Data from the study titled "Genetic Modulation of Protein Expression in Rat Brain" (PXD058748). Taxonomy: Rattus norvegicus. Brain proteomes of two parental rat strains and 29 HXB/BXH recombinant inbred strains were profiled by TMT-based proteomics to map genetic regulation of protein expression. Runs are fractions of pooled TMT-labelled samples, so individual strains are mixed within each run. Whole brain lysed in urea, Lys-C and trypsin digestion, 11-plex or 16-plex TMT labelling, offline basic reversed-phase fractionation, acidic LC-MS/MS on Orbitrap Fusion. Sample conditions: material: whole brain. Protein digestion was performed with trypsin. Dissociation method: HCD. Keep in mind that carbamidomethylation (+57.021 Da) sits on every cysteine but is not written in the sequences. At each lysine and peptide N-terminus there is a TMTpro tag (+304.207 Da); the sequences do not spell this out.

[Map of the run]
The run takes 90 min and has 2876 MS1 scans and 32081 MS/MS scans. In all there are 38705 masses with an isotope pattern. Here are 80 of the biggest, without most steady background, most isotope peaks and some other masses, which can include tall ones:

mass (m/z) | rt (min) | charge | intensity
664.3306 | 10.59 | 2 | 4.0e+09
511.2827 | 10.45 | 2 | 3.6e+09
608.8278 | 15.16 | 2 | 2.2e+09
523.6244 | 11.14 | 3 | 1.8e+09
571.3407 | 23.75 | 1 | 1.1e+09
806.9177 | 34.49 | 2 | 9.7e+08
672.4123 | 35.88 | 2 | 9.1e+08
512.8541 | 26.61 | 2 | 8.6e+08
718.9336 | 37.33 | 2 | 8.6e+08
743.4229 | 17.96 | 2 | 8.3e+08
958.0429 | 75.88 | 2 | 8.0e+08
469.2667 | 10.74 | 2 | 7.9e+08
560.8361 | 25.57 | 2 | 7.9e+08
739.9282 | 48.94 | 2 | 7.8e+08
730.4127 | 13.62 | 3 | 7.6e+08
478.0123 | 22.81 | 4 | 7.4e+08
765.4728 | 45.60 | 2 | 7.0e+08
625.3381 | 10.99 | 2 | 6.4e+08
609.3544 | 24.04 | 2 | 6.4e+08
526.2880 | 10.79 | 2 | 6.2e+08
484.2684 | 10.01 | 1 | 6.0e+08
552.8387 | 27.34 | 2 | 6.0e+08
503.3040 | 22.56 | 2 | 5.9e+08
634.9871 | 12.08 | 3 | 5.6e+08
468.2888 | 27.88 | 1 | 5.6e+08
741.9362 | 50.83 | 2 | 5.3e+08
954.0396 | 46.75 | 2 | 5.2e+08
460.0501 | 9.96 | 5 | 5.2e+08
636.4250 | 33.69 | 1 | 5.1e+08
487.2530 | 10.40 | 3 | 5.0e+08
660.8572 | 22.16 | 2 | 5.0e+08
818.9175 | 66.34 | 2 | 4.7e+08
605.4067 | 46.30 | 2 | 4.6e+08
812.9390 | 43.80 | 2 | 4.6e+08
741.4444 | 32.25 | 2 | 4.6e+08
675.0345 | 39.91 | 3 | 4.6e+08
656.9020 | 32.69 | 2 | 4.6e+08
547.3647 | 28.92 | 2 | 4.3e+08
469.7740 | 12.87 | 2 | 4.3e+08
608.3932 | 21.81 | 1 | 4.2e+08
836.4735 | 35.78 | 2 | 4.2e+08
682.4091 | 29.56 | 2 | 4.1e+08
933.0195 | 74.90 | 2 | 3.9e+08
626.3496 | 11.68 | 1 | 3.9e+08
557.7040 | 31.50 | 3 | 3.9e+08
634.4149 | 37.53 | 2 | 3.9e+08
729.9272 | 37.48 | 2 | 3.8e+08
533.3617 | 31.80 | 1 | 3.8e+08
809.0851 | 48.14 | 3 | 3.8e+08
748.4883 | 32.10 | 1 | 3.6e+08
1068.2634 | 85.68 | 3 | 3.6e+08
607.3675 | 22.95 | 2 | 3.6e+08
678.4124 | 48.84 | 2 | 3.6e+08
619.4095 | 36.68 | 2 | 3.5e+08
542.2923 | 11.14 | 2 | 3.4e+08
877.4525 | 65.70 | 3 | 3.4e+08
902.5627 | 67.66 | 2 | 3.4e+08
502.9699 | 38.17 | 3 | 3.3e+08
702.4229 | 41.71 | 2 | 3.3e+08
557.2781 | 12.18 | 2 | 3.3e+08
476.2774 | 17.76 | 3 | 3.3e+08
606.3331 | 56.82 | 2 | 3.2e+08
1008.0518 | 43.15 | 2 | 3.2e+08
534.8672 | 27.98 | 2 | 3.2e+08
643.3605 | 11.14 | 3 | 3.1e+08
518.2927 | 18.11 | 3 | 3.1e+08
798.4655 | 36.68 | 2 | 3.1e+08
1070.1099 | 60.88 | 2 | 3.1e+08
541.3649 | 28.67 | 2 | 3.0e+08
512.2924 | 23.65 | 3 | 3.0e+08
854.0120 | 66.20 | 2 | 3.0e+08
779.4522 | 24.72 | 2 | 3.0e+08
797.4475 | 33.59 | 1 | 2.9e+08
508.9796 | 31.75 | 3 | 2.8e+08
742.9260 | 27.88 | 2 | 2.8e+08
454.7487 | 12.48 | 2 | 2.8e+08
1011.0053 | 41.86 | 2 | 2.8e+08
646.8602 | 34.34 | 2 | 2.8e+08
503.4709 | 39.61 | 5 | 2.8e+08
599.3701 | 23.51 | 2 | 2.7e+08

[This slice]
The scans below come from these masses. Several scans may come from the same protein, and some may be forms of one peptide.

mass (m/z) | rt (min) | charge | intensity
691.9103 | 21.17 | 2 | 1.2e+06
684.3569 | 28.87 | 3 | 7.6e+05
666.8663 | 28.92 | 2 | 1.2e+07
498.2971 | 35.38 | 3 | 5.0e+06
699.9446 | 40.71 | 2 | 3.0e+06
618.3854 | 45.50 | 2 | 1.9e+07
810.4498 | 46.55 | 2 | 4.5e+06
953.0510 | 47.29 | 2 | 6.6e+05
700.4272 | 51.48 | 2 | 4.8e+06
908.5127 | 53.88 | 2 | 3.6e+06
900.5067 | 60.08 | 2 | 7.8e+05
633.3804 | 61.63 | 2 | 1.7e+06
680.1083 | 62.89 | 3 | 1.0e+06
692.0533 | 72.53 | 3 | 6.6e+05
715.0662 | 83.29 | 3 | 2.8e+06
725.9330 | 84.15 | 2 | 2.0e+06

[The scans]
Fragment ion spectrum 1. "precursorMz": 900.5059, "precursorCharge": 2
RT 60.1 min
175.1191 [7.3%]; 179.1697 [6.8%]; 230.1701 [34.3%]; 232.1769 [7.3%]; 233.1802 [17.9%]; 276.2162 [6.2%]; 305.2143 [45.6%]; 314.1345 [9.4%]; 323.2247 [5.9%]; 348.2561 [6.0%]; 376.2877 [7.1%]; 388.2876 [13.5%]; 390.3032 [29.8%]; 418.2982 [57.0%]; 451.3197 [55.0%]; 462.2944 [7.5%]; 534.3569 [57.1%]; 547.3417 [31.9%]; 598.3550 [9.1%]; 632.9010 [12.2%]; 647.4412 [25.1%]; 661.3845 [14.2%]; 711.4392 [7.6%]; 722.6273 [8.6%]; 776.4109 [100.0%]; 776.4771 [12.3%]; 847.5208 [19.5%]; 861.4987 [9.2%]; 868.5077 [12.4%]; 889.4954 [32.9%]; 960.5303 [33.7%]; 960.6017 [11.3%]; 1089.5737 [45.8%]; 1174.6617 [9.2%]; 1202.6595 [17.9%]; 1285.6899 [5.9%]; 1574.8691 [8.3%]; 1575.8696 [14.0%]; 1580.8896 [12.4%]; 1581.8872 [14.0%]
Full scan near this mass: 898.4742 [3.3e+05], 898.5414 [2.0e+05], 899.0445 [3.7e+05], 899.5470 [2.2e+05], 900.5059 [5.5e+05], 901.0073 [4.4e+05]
Potential peptides:
- LENDIAEIM[+15.9949]K - 0.99
From: Restin (Reed-Steinberg cell-expressed intermediate filament-associated protein), isoform CRA_b (Rsn, A6J139)
Peaks accounted for:
305.21	intact tag
390.30	a(1)
418.30	b(1)
451.32	y(1)
534.36	y(2)-64
547.34	b(2)
598.36	y(2)
647.44	y(3)-64
661.38	b(3)
711.44	y(3)
776.41	b(4)
847.52	y(5)-64
861.50	a(5)
868.51	parent-64(2+)
889.50	b(5)
960.53	b(6)
960.60	y(6)-64
1089.57	b(7)
1174.66	a(8)
1202.66	b(8)
1285.69	b(9)-64

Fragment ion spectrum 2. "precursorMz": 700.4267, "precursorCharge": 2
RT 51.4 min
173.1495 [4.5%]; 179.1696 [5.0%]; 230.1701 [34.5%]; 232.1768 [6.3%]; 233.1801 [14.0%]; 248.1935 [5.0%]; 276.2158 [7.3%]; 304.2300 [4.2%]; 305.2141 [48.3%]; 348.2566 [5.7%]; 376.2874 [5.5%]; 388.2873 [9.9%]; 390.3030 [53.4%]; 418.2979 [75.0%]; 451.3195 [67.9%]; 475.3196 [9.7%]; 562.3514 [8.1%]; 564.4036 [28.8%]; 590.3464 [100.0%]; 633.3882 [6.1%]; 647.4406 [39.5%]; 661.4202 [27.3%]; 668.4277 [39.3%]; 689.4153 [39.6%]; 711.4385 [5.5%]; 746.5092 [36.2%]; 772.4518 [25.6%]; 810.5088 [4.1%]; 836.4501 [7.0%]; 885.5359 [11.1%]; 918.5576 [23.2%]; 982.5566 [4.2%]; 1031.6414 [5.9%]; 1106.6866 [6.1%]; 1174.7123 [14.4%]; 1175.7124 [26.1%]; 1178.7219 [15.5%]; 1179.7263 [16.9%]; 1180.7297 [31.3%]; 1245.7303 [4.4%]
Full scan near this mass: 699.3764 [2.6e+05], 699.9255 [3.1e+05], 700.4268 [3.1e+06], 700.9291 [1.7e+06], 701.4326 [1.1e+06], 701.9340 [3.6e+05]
Potential peptides:
- IGDVM[+15.9949]LK - 0.99
From: FERM, ARHGEF and pleckstrin domain-containing protein 1 (Farp1, F1LYQ8)
Peaks accounted for:
305.21	intact tag
390.30	a(1)
418.30	b(1)
451.32	y(1)
475.32	b(2)
562.35	a(3)
564.40	y(2)
590.35	b(3)
647.44	y(3)-64
661.42	a(4)
668.43	parent-64(2+)
689.42	b(4)
711.44	y(3)
746.51	y(4)-64
772.45	b(5)-64
810.51	y(4)
836.45	b(5)
885.54	b(6)-64
918.56	y(6)-64
982.56	y(6)

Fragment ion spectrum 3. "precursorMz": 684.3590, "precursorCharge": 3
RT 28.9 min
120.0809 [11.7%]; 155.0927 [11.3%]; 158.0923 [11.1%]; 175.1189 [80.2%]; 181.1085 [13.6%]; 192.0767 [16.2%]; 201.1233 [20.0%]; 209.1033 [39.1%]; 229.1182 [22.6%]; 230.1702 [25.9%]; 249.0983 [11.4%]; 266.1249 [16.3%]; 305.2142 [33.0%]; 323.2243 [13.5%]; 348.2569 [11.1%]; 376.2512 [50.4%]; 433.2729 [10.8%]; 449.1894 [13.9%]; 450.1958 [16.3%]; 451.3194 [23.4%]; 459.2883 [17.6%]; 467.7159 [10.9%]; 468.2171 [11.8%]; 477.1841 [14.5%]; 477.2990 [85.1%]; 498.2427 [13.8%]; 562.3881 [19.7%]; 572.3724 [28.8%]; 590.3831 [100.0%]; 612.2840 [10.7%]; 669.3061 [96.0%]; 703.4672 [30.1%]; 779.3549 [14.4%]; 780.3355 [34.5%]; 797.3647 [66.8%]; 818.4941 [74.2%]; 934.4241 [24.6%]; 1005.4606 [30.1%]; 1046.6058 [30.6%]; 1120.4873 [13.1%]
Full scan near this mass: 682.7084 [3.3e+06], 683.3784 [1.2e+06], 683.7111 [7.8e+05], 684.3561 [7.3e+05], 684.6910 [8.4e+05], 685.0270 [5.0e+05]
Potential peptides:
- ATIIDLDAHQGNGHER - 0.99
From: Histone deacetylase 11 (Hdac11, A0ABK0KYX2)
Peaks accounted for:
158.09	y(1)-17
175.12	y(1)
181.11	AH-28 internal
201.12	ID-28 internal
209.10	AH internal
229.12	ID internal
266.12	HQ internal
305.21	intact tag
348.26	a(1)
376.25	b(1)
459.29	b(2)-18
467.72	y(8)(2+)
468.22	y(8)(2+) 13C
477.30	b(2)
498.24	y(4)
562.39	a(3)
572.37	b(3)-18
590.38	b(3)
612.28	y(5)
669.31	y(6)
703.47	b(4)
779.35	y(7)-18
780.34	y(7)-17
797.36	y(7)
818.49	b(5)
934.42	y(8)
1005.46	y(9)
1046.61	b(7)
1120.49	y(10)

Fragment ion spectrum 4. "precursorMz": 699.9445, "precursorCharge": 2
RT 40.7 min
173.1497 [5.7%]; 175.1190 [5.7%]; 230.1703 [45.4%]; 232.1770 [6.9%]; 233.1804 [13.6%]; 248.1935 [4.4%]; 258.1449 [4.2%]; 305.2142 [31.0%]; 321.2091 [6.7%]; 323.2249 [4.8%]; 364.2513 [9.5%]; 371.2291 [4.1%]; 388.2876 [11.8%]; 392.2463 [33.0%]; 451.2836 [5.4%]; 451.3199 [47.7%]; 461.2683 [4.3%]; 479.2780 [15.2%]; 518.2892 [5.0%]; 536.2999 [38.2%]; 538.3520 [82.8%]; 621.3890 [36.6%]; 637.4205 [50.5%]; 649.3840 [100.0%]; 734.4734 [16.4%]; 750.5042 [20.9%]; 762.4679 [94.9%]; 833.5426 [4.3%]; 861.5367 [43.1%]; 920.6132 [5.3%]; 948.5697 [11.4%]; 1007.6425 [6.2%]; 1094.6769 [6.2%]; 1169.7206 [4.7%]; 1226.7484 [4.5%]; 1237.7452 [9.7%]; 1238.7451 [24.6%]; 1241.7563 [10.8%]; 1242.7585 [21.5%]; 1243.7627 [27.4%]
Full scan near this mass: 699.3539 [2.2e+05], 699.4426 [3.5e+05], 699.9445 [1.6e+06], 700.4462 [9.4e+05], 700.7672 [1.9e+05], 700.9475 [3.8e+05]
Potential peptides:
- SSGLIVSK - 0.99
From: dipeptidyl-peptidase IV (Dpp9, A0A8I6GBE0)
Peaks accounted for:
258.14	SGL internal
305.21	intact tag
364.25	a(1)
371.23	SGLI internal
392.25	b(1)
451.28	a(2)
451.32	y(1)
461.27	b(2)-18
479.28	b(2)
518.29	b(3)-18
536.30	b(3)
538.35	y(2)
621.39	a(4)
637.42	y(3)
649.38	b(4)
734.47	a(5)
750.50	y(4)
762.47	b(5)
833.54	a(6)
861.54	b(6)
920.61	y(6)
948.57	b(7)
1007.64	y(7)

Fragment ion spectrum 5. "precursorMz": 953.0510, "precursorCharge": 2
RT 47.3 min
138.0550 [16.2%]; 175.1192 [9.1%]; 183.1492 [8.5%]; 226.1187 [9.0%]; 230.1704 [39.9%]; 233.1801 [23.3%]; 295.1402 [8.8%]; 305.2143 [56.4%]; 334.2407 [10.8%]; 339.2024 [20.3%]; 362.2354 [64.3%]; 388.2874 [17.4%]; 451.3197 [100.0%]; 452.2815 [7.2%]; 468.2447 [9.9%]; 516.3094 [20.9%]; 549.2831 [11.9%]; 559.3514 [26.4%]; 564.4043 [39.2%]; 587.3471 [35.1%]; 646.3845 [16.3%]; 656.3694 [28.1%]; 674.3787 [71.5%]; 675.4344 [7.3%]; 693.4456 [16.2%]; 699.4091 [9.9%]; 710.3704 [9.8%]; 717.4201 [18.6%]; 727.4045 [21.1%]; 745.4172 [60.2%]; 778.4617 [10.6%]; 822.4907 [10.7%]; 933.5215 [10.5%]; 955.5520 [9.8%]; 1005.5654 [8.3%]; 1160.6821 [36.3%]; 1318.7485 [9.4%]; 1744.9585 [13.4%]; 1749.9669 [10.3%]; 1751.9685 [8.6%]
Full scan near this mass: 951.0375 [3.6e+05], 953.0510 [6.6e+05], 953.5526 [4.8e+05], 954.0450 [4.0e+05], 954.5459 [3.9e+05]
Potential peptides:
- GPGASAPLQEELK - 0.99
From: Microtubule crosslinking factor 1 (Mtcl1, A0A8I6AVZ7)
Peaks accounted for:
226.12	PGA internal
305.21	intact tag
334.24	a(1)
339.20	PLQ internal
362.24	b(1)
451.32	y(1)
468.24	PLQE internal
516.31	b(3)
559.35	a(4)
564.40	y(2)
587.35	b(4)
646.38	a(5)
656.37	b(5)-18
674.38	b(5)
675.43	y(3)-18
693.45	y(3)
710.37	PLQEEL internal
717.42	a(6)
727.40	b(6)-18
745.42	b(6)
822.49	y(4)
933.52	y(5)-17
955.55	b(8)
1160.68	y(7)
1318.75	y(9)

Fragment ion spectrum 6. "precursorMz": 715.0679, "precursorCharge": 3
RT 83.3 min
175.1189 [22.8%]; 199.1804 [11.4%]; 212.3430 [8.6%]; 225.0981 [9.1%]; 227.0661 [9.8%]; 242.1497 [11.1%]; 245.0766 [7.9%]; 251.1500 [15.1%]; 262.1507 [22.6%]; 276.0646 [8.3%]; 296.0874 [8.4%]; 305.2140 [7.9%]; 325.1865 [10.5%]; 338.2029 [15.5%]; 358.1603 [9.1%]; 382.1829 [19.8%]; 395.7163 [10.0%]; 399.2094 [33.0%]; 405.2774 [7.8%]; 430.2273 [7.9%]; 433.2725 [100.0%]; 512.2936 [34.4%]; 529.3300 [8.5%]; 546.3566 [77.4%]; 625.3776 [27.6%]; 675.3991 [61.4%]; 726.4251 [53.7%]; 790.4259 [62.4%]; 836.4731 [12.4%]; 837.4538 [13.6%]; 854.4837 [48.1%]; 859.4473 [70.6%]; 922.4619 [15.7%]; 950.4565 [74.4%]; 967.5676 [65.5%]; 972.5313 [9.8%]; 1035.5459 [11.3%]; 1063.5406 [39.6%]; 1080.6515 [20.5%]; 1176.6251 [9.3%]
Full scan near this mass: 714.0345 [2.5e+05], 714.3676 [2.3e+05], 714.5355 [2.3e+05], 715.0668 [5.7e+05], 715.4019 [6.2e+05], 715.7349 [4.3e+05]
Potential peptides:
- QLEDCLILQTLLHSR - 0.99
From: Rab3 GTPase-activating protein non-catalytic subunit (Rab3gap2, Q5U1Z0)
Peaks accounted for:
175.12	y(1)
225.10	HS internal
227.07	ED-18 internal
242.15	LQ internal
245.08	ED internal
251.15	LH internal
262.15	y(2)
276.06	DC internal
305.21	intact tag
358.16	LED internal
382.18	y(3)-17
399.21	y(3)
405.28	a(1)
433.27	b(1)
512.29	y(4)
529.33	b(2)-17
546.36	b(2)
625.38	y(5)
675.40	b(3)
726.43	y(6)
790.43	b(4)
836.47	y(7)-18
837.45	y(7)-17
854.48	y(7)
922.46	a(5)
950.46	b(5)
967.57	y(8)
1035.55	a(6)
1063.54	b(6)
1080.65	y(9)
1176.63	b(7)

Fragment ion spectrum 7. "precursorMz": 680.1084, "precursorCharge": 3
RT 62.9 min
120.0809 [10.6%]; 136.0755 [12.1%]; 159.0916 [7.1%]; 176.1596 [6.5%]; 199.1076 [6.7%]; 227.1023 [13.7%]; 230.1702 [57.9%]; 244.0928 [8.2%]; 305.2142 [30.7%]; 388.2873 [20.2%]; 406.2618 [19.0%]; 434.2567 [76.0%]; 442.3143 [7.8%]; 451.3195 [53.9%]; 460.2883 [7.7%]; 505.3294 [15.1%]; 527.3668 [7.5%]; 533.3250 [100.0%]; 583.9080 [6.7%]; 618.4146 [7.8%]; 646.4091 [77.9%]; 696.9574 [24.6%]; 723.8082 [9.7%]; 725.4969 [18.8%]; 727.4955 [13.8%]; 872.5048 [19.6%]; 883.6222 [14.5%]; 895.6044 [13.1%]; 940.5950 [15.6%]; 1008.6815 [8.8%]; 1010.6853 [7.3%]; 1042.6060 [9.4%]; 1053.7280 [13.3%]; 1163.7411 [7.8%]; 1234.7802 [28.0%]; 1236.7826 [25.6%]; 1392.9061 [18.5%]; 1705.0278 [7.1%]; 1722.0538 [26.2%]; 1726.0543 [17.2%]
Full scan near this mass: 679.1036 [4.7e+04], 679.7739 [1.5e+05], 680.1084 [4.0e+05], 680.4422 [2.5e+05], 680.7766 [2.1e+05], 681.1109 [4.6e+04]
Potential peptides:
- EVLPELGIKK - 0.99
From: Serine protease inhibitor A3L (Serpina3l, P05544) (or a close relative)
Peaks accounted for:
199.11	PE-28 internal
227.10	PE internal
305.21	intact tag
406.26	a(1)
434.26	b(1)
442.31	y(2)(2+)
451.32	y(1)
505.33	a(2)
527.37	y(4)(2+)
533.33	b(2)
583.91	y(5)(2+)
618.41	a(3)
646.41	b(3)
696.96	y(7)(2+)
872.50	b(5)
883.62	y(2)
1042.61	b(7)
1053.73	y(4)
1392.91	y(7)

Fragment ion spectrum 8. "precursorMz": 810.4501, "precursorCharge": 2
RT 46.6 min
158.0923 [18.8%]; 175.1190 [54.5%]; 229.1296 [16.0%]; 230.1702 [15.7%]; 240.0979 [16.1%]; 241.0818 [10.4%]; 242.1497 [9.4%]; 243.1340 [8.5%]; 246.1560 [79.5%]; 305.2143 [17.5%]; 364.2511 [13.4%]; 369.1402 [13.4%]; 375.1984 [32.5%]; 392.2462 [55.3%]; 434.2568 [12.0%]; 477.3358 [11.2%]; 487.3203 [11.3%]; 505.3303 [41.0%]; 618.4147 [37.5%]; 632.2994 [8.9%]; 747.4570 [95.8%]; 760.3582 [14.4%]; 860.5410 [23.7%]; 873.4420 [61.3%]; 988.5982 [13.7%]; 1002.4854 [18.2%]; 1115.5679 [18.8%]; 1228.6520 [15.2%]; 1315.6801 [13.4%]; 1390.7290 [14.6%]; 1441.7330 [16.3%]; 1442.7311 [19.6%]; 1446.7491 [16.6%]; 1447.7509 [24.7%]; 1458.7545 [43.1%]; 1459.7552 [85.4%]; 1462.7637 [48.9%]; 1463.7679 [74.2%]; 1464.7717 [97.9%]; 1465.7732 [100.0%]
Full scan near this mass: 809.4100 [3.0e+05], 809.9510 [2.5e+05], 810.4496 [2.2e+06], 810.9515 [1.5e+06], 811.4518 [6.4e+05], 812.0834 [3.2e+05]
Potential peptides:
- SLLEIQQEEAR - 0.99
From: GRB10 interacting GYF protein 2 (Gigyf2, A0A096MKC0)
Peaks accounted for:
158.09	y(1)-17
175.12	y(1)
229.13	y(2)-17
242.15	IQ internal
243.13	LE internal
246.16	y(2)
305.21	intact tag
364.25	a(1)
375.20	y(3)
392.25	b(1)
477.34	a(2)
487.32	b(2)-18
505.33	b(2)
618.41	b(3)
632.30	y(5)
747.46	b(4)
760.36	y(6)
860.54	b(5)
873.44	y(7)
988.60	b(6)
1002.49	y(8)
1115.57	y(9)
1228.65	y(10)

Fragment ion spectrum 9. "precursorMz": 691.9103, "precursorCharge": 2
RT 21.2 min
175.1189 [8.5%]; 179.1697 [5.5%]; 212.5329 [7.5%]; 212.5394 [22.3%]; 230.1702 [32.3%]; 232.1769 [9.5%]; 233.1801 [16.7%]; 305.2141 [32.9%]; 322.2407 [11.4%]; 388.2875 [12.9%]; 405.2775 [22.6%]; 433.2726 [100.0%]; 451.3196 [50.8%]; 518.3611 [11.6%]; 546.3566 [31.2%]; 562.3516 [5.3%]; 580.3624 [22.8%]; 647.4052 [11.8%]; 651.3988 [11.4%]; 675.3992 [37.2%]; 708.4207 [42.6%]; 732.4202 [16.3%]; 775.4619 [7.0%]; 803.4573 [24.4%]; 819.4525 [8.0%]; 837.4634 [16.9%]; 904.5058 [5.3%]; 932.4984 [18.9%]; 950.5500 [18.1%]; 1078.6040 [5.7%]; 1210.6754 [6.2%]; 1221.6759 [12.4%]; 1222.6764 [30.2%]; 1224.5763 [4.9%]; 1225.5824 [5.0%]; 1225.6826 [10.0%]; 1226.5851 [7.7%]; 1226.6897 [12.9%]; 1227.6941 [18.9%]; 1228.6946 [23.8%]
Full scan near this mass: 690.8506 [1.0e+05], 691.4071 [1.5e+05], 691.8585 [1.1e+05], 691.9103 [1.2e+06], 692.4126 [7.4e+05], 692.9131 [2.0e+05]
Potential peptides:
- QLEGAEK - 0.99
From: Restin (Reed-Steinberg cell-expressed intermediate filament-associated protein), isoform CRA_b (Rsn, A6J139)
Peaks accounted for:
305.21	intact tag
405.28	a(1)
433.27	b(1)
451.32	y(1)
518.36	a(2)
546.36	b(2)
562.35	y(2)-18
580.36	y(2)
647.41	a(3)
651.40	y(3)
675.40	b(3)
708.42	y(4)
732.42	b(4)
775.46	a(5)
803.46	b(5)
819.45	y(5)-18
837.46	y(5)
904.51	a(6)
932.50	b(6)
950.55	y(6)

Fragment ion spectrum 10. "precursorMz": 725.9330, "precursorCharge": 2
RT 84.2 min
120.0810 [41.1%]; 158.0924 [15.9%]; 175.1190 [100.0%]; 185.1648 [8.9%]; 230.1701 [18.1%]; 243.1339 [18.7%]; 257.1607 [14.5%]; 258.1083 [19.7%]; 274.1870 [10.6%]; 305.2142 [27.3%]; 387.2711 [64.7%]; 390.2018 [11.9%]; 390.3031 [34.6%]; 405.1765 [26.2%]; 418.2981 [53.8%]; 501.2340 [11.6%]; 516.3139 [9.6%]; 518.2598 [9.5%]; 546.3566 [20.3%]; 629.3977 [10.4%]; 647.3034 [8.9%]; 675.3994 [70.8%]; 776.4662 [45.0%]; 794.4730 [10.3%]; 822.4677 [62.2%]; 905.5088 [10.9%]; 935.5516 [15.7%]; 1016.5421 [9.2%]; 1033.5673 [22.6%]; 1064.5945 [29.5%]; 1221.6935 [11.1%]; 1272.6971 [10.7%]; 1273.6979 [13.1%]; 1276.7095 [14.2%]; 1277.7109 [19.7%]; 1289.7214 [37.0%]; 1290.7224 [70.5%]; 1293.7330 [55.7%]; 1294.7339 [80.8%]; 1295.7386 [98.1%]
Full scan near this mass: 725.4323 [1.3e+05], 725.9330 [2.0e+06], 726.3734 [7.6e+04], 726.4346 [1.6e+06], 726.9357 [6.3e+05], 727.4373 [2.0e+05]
Potential peptides:
- IQEFIELVR - 0.99
From: E3 ubiquitin-protein transferase MAEA (Maea, Q5RKJ1)
Peaks accounted for:
120.08	imm F
158.09	y(1)-17
175.12	y(1)
243.13	IE internal
257.16	y(2)-17
258.11	QE internal
274.19	y(2)
305.21	intact tag
387.27	y(3)
390.20	EFI internal
390.30	a(1)
405.18	QEF internal
418.30	b(1)
516.31	y(4)
518.26	QEFI internal
546.36	b(2)
629.40	y(5)
675.40	b(3)
776.47	y(6)
794.47	a(4)
822.47	b(4)
905.51	y(7)
935.55	b(5)
1016.54	y(8)-17
1033.57	y(8)
1064.59	b(6)

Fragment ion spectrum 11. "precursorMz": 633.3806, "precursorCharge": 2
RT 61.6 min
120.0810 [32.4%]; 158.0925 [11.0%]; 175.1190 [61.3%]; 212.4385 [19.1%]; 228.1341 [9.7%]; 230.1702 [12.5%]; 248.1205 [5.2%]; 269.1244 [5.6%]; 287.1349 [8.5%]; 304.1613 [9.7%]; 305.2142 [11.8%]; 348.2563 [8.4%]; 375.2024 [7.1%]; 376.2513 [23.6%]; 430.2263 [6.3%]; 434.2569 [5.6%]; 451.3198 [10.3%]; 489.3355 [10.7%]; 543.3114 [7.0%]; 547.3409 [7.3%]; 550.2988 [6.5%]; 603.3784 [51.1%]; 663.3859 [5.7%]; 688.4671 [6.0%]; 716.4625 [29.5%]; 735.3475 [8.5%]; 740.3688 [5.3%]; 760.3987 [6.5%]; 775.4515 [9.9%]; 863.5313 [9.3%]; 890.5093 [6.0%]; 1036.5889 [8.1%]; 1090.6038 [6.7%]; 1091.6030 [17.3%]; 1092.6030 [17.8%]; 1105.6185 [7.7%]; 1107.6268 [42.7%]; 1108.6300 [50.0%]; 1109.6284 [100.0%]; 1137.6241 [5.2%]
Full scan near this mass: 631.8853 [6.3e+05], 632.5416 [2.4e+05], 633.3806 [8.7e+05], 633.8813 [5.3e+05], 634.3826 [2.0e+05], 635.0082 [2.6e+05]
Potential peptides:
- ALNIFVER - 0.99
From: Protein kinase AMP-activated non-catalytic subunit gamma 2 (Prkag2, A0A140UHX4)
Peaks accounted for:
120.08	imm F
158.09	y(1)-17
175.12	y(1)
228.13	LN internal
287.13	y(2)-17
304.16	y(2)
305.21	intact tag
348.26	a(1)
375.20	NIF internal
376.25	b(1)
489.34	b(2)
550.30	y(4)
603.38	b(3)
663.39	y(5)
688.47	a(4)
716.46	b(4)
760.40	y(6)-17
863.53	b(5)
890.51	y(7)

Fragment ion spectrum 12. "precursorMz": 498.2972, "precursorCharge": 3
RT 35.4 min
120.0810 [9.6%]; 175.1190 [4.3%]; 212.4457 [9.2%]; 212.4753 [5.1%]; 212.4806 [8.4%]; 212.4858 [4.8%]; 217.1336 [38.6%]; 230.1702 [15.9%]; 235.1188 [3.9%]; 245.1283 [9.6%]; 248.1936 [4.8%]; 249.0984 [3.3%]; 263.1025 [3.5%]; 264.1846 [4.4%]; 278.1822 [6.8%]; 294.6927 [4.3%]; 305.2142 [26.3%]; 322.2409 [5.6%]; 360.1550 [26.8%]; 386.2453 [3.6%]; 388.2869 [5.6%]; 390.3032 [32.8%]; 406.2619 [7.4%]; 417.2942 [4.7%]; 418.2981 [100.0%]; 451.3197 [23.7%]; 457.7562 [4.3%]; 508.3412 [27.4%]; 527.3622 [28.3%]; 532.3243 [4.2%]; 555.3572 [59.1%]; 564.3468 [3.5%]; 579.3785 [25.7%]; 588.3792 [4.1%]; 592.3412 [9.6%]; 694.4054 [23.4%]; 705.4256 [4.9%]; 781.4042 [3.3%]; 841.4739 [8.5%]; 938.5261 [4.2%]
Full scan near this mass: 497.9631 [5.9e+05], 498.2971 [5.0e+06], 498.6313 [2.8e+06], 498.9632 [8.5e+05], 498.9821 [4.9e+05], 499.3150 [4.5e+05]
Potential peptides:
- LHPFDAGK - 0.99
From: Histone deacetylase 11 (Hdac11, A0ABK0KYX2)
Peaks accounted for:
120.08	imm F
217.13	PF-28 internal
235.12	HP internal
245.13	PF internal
263.10	FD internal
278.18	b(2)(2+)
305.21	intact tag
360.16	PFD internal
390.30	a(1)
418.30	b(1)
451.32	y(1)
457.76	b(5)(2+)
508.34	y(2)
527.36	a(2)
555.36	b(2)
579.38	y(3)
694.41	y(4)
841.47	y(5)
938.53	y(6)

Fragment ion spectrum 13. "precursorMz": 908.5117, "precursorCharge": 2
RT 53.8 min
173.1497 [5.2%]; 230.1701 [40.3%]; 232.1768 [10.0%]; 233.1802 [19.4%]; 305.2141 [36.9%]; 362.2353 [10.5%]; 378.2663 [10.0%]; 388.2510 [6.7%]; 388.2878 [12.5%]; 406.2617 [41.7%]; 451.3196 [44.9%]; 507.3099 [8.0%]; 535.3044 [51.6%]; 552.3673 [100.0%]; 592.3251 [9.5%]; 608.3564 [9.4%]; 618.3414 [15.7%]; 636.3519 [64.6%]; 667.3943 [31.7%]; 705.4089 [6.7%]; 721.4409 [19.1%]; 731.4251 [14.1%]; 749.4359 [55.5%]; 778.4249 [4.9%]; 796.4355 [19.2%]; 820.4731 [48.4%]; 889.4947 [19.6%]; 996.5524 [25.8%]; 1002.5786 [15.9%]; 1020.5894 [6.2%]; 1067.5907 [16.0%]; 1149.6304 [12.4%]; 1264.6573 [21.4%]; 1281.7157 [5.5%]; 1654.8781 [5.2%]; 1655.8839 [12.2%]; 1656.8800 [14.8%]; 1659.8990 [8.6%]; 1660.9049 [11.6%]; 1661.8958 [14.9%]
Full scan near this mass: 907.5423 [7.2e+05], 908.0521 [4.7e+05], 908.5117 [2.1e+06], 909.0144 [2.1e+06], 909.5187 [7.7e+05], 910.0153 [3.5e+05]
Potential peptides:
- TETLASLEDTK - 0.99
From: Restin (Reed-Steinberg cell-expressed intermediate filament-associated protein), isoform CRA_b (Rsn, A6J139)
Peaks accounted for:
305.21	intact tag
378.27	a(1)
406.26	b(1)
451.32	y(1)
507.31	a(2)
535.30	b(2)
552.37	y(2)
608.36	a(3)
618.34	b(3)-18
636.35	b(3)
667.39	y(3)
721.44	a(4)
731.43	b(4)-18
749.44	b(4)
778.42	y(4)-18
796.44	y(4)
820.47	b(5)
889.49	b(6)-18
996.55	y(6)
1002.58	b(7)-18
1020.59	b(7)
1067.59	y(7)
1149.63	b(8)
1264.66	b(9)
1281.72	y(9)

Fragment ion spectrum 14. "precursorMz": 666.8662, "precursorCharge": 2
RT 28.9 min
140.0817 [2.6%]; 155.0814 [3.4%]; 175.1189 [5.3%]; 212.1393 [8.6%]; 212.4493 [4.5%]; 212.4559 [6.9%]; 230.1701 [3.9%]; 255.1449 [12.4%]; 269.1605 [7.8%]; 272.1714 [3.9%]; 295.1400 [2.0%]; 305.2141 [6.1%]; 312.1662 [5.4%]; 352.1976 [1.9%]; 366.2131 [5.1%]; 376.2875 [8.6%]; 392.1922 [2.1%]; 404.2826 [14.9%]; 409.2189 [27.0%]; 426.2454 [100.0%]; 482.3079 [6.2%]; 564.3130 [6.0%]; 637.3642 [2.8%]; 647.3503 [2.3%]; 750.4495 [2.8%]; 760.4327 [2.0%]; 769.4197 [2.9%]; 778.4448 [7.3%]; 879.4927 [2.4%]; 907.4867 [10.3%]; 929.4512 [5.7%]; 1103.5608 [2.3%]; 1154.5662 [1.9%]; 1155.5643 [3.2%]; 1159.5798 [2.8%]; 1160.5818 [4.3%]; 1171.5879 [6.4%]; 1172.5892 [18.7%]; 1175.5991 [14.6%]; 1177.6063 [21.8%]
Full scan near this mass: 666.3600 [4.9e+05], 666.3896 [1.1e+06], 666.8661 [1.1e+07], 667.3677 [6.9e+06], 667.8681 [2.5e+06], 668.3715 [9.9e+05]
Potential peptides:
- VCTLEPGPR - 0.99
From: FERM, ARHGEF and pleckstrin domain-containing protein 1 (Farp1, F1LYQ8)
Peaks accounted for:
155.08	PG internal
175.12	y(1)
255.14	y(2)-17
272.17	y(2)
305.21	intact tag
312.17	y(3)-17
376.29	a(1)
404.28	b(1)
409.22	y(4)-17
426.25	y(4)
564.31	b(2)
637.36	a(3)
647.35	b(3)-18
750.45	a(4)
760.43	b(4)-18
769.42	y(7)
778.44	b(4)
879.49	a(5)
907.49	b(5)
929.45	y(8)

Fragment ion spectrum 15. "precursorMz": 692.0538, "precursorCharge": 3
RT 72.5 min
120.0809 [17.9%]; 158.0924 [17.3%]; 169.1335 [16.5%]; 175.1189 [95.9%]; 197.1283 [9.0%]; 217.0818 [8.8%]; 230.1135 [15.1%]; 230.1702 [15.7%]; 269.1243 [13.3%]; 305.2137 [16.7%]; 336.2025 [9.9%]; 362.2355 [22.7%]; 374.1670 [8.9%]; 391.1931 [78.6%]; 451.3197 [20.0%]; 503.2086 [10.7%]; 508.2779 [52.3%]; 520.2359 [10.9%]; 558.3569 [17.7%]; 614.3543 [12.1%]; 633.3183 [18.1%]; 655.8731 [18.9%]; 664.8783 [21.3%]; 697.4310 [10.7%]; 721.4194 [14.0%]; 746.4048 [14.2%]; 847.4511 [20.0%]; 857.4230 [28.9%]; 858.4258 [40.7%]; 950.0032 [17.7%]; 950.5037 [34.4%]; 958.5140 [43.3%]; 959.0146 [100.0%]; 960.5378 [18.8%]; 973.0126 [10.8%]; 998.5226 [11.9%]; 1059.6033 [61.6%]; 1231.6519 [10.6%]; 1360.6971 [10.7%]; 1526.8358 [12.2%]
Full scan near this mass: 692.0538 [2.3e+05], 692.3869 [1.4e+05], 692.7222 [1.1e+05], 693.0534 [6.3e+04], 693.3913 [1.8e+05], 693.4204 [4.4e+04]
Potential peptides:
- GPVREGDVLTLLESER - 0.99
From: Small ribosomal subunit protein eS28 (Rps28, P62859)
Peaks accounted for:
158.09	y(1)-17
169.13	PV-28 internal
175.12	y(1)
197.13	PV internal
217.08	ES internal
305.21	intact tag
362.24	b(1)
374.17	y(3)-17
391.19	y(3)
503.21	y(4)-17
508.28	b(7)(2+)
520.24	y(4)
558.36	b(3)
614.35	b(9)(2+)
633.32	y(5)
655.87	b(10)-18(2+)
664.88	b(10)(2+)
697.43	b(4)-17
721.42	b(11)(2+)
746.40	y(6)
847.45	y(7)
960.54	y(8)
998.52	b(7)-17
1059.60	y(9)
1231.65	y(11)
1360.70	y(12)

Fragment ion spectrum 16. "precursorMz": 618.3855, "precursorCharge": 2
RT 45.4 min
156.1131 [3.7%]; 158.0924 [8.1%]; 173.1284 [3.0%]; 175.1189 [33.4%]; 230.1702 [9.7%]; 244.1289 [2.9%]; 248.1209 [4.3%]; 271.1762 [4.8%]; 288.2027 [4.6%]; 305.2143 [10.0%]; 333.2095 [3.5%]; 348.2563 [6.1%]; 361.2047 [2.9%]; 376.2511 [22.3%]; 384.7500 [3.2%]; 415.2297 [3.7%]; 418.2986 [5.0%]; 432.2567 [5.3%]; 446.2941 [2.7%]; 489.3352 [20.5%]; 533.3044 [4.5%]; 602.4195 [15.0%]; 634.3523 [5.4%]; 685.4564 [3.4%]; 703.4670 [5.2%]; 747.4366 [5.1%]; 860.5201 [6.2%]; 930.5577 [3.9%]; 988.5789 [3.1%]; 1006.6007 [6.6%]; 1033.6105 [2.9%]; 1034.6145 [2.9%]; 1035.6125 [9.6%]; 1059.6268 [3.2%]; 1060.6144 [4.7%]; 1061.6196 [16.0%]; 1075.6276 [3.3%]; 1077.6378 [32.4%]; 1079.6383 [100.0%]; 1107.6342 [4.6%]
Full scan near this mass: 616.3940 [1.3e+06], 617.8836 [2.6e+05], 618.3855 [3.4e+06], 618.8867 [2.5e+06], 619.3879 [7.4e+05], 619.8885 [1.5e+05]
Potential peptides:
- ALLTTGSLR - 0.99
From: Synaptojanin-1 (Synj1, Q62910)
Peaks accounted for:
158.09	y(1)-17
175.12	y(1)
271.18	y(2)-17
288.20	y(2)
305.21	intact tag
348.26	a(1)
376.25	b(1)
415.23	y(4)-17
432.26	y(4)
489.34	b(2)
533.30	y(5)
602.42	b(3)
634.35	y(6)
685.46	b(4)-18
703.47	b(4)
747.44	y(7)
860.52	y(8)
930.56	b(7)-18

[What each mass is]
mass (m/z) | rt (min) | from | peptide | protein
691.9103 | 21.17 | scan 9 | QLEGAEK | Rsn
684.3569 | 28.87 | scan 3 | ATIIDLDAHQGNGHER | Hdac11
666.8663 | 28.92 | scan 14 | VCTLEPGPR | Farp1
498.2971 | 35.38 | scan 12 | LHPFDAGK | Hdac11
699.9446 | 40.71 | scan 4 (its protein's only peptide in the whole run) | SSGLIVSK | Dpp9 (rests on one peptide)
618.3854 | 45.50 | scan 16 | ALLTTGSLR | Synj1
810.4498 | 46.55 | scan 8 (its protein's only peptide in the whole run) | SLLEIQQEEAR | Gigyf2 (rests on one peptide)
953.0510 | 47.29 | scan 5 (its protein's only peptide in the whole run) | GPGASAPLQEELK | Mtcl1 (rests on one peptide)
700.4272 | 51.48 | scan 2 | IGDVM[+15.9949]LK | Farp1
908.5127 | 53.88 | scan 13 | TETLASLEDTK | Rsn
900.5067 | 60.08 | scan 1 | LENDIAEIM[+15.9949]K | Rsn
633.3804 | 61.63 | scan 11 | ALNIFVER | Prkag2
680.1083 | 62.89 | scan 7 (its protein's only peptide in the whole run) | EVLPELGIKK | Serpina3l (or a close relative) (rests on one peptide)
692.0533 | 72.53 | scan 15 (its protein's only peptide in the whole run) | GPVREGDVLTLLESER | Rps28 (rests on one peptide)
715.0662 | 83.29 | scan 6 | QLEDCLILQTLLHSR | Rab3gap2
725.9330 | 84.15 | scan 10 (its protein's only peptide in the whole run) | IQEFIELVR | Maea (rests on one peptide)

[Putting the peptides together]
- Scans 1, 9 and 13: 3 peptides of Restin (Reed-Steinberg cell-expressed intermediate filament-associated protein), isoform CRA_b (Rsn, A6J139). These scans cover residues 749-755, 879-888 and 1056-1066 of its 1278 residues.
- Scans 2 and 14: 2 peptides of FERM, ARHGEF and pleckstrin domain-containing protein 1 (Farp1, F1LYQ8). These scans cover residues 417-425 and 627-633 of its 1049 residues.
- Scans 3 and 12: 2 peptides of Histone deacetylase 11 (Hdac11, A0ABK0KYX2). These scans cover residues 123-130 and 264-279 of its 436 residues.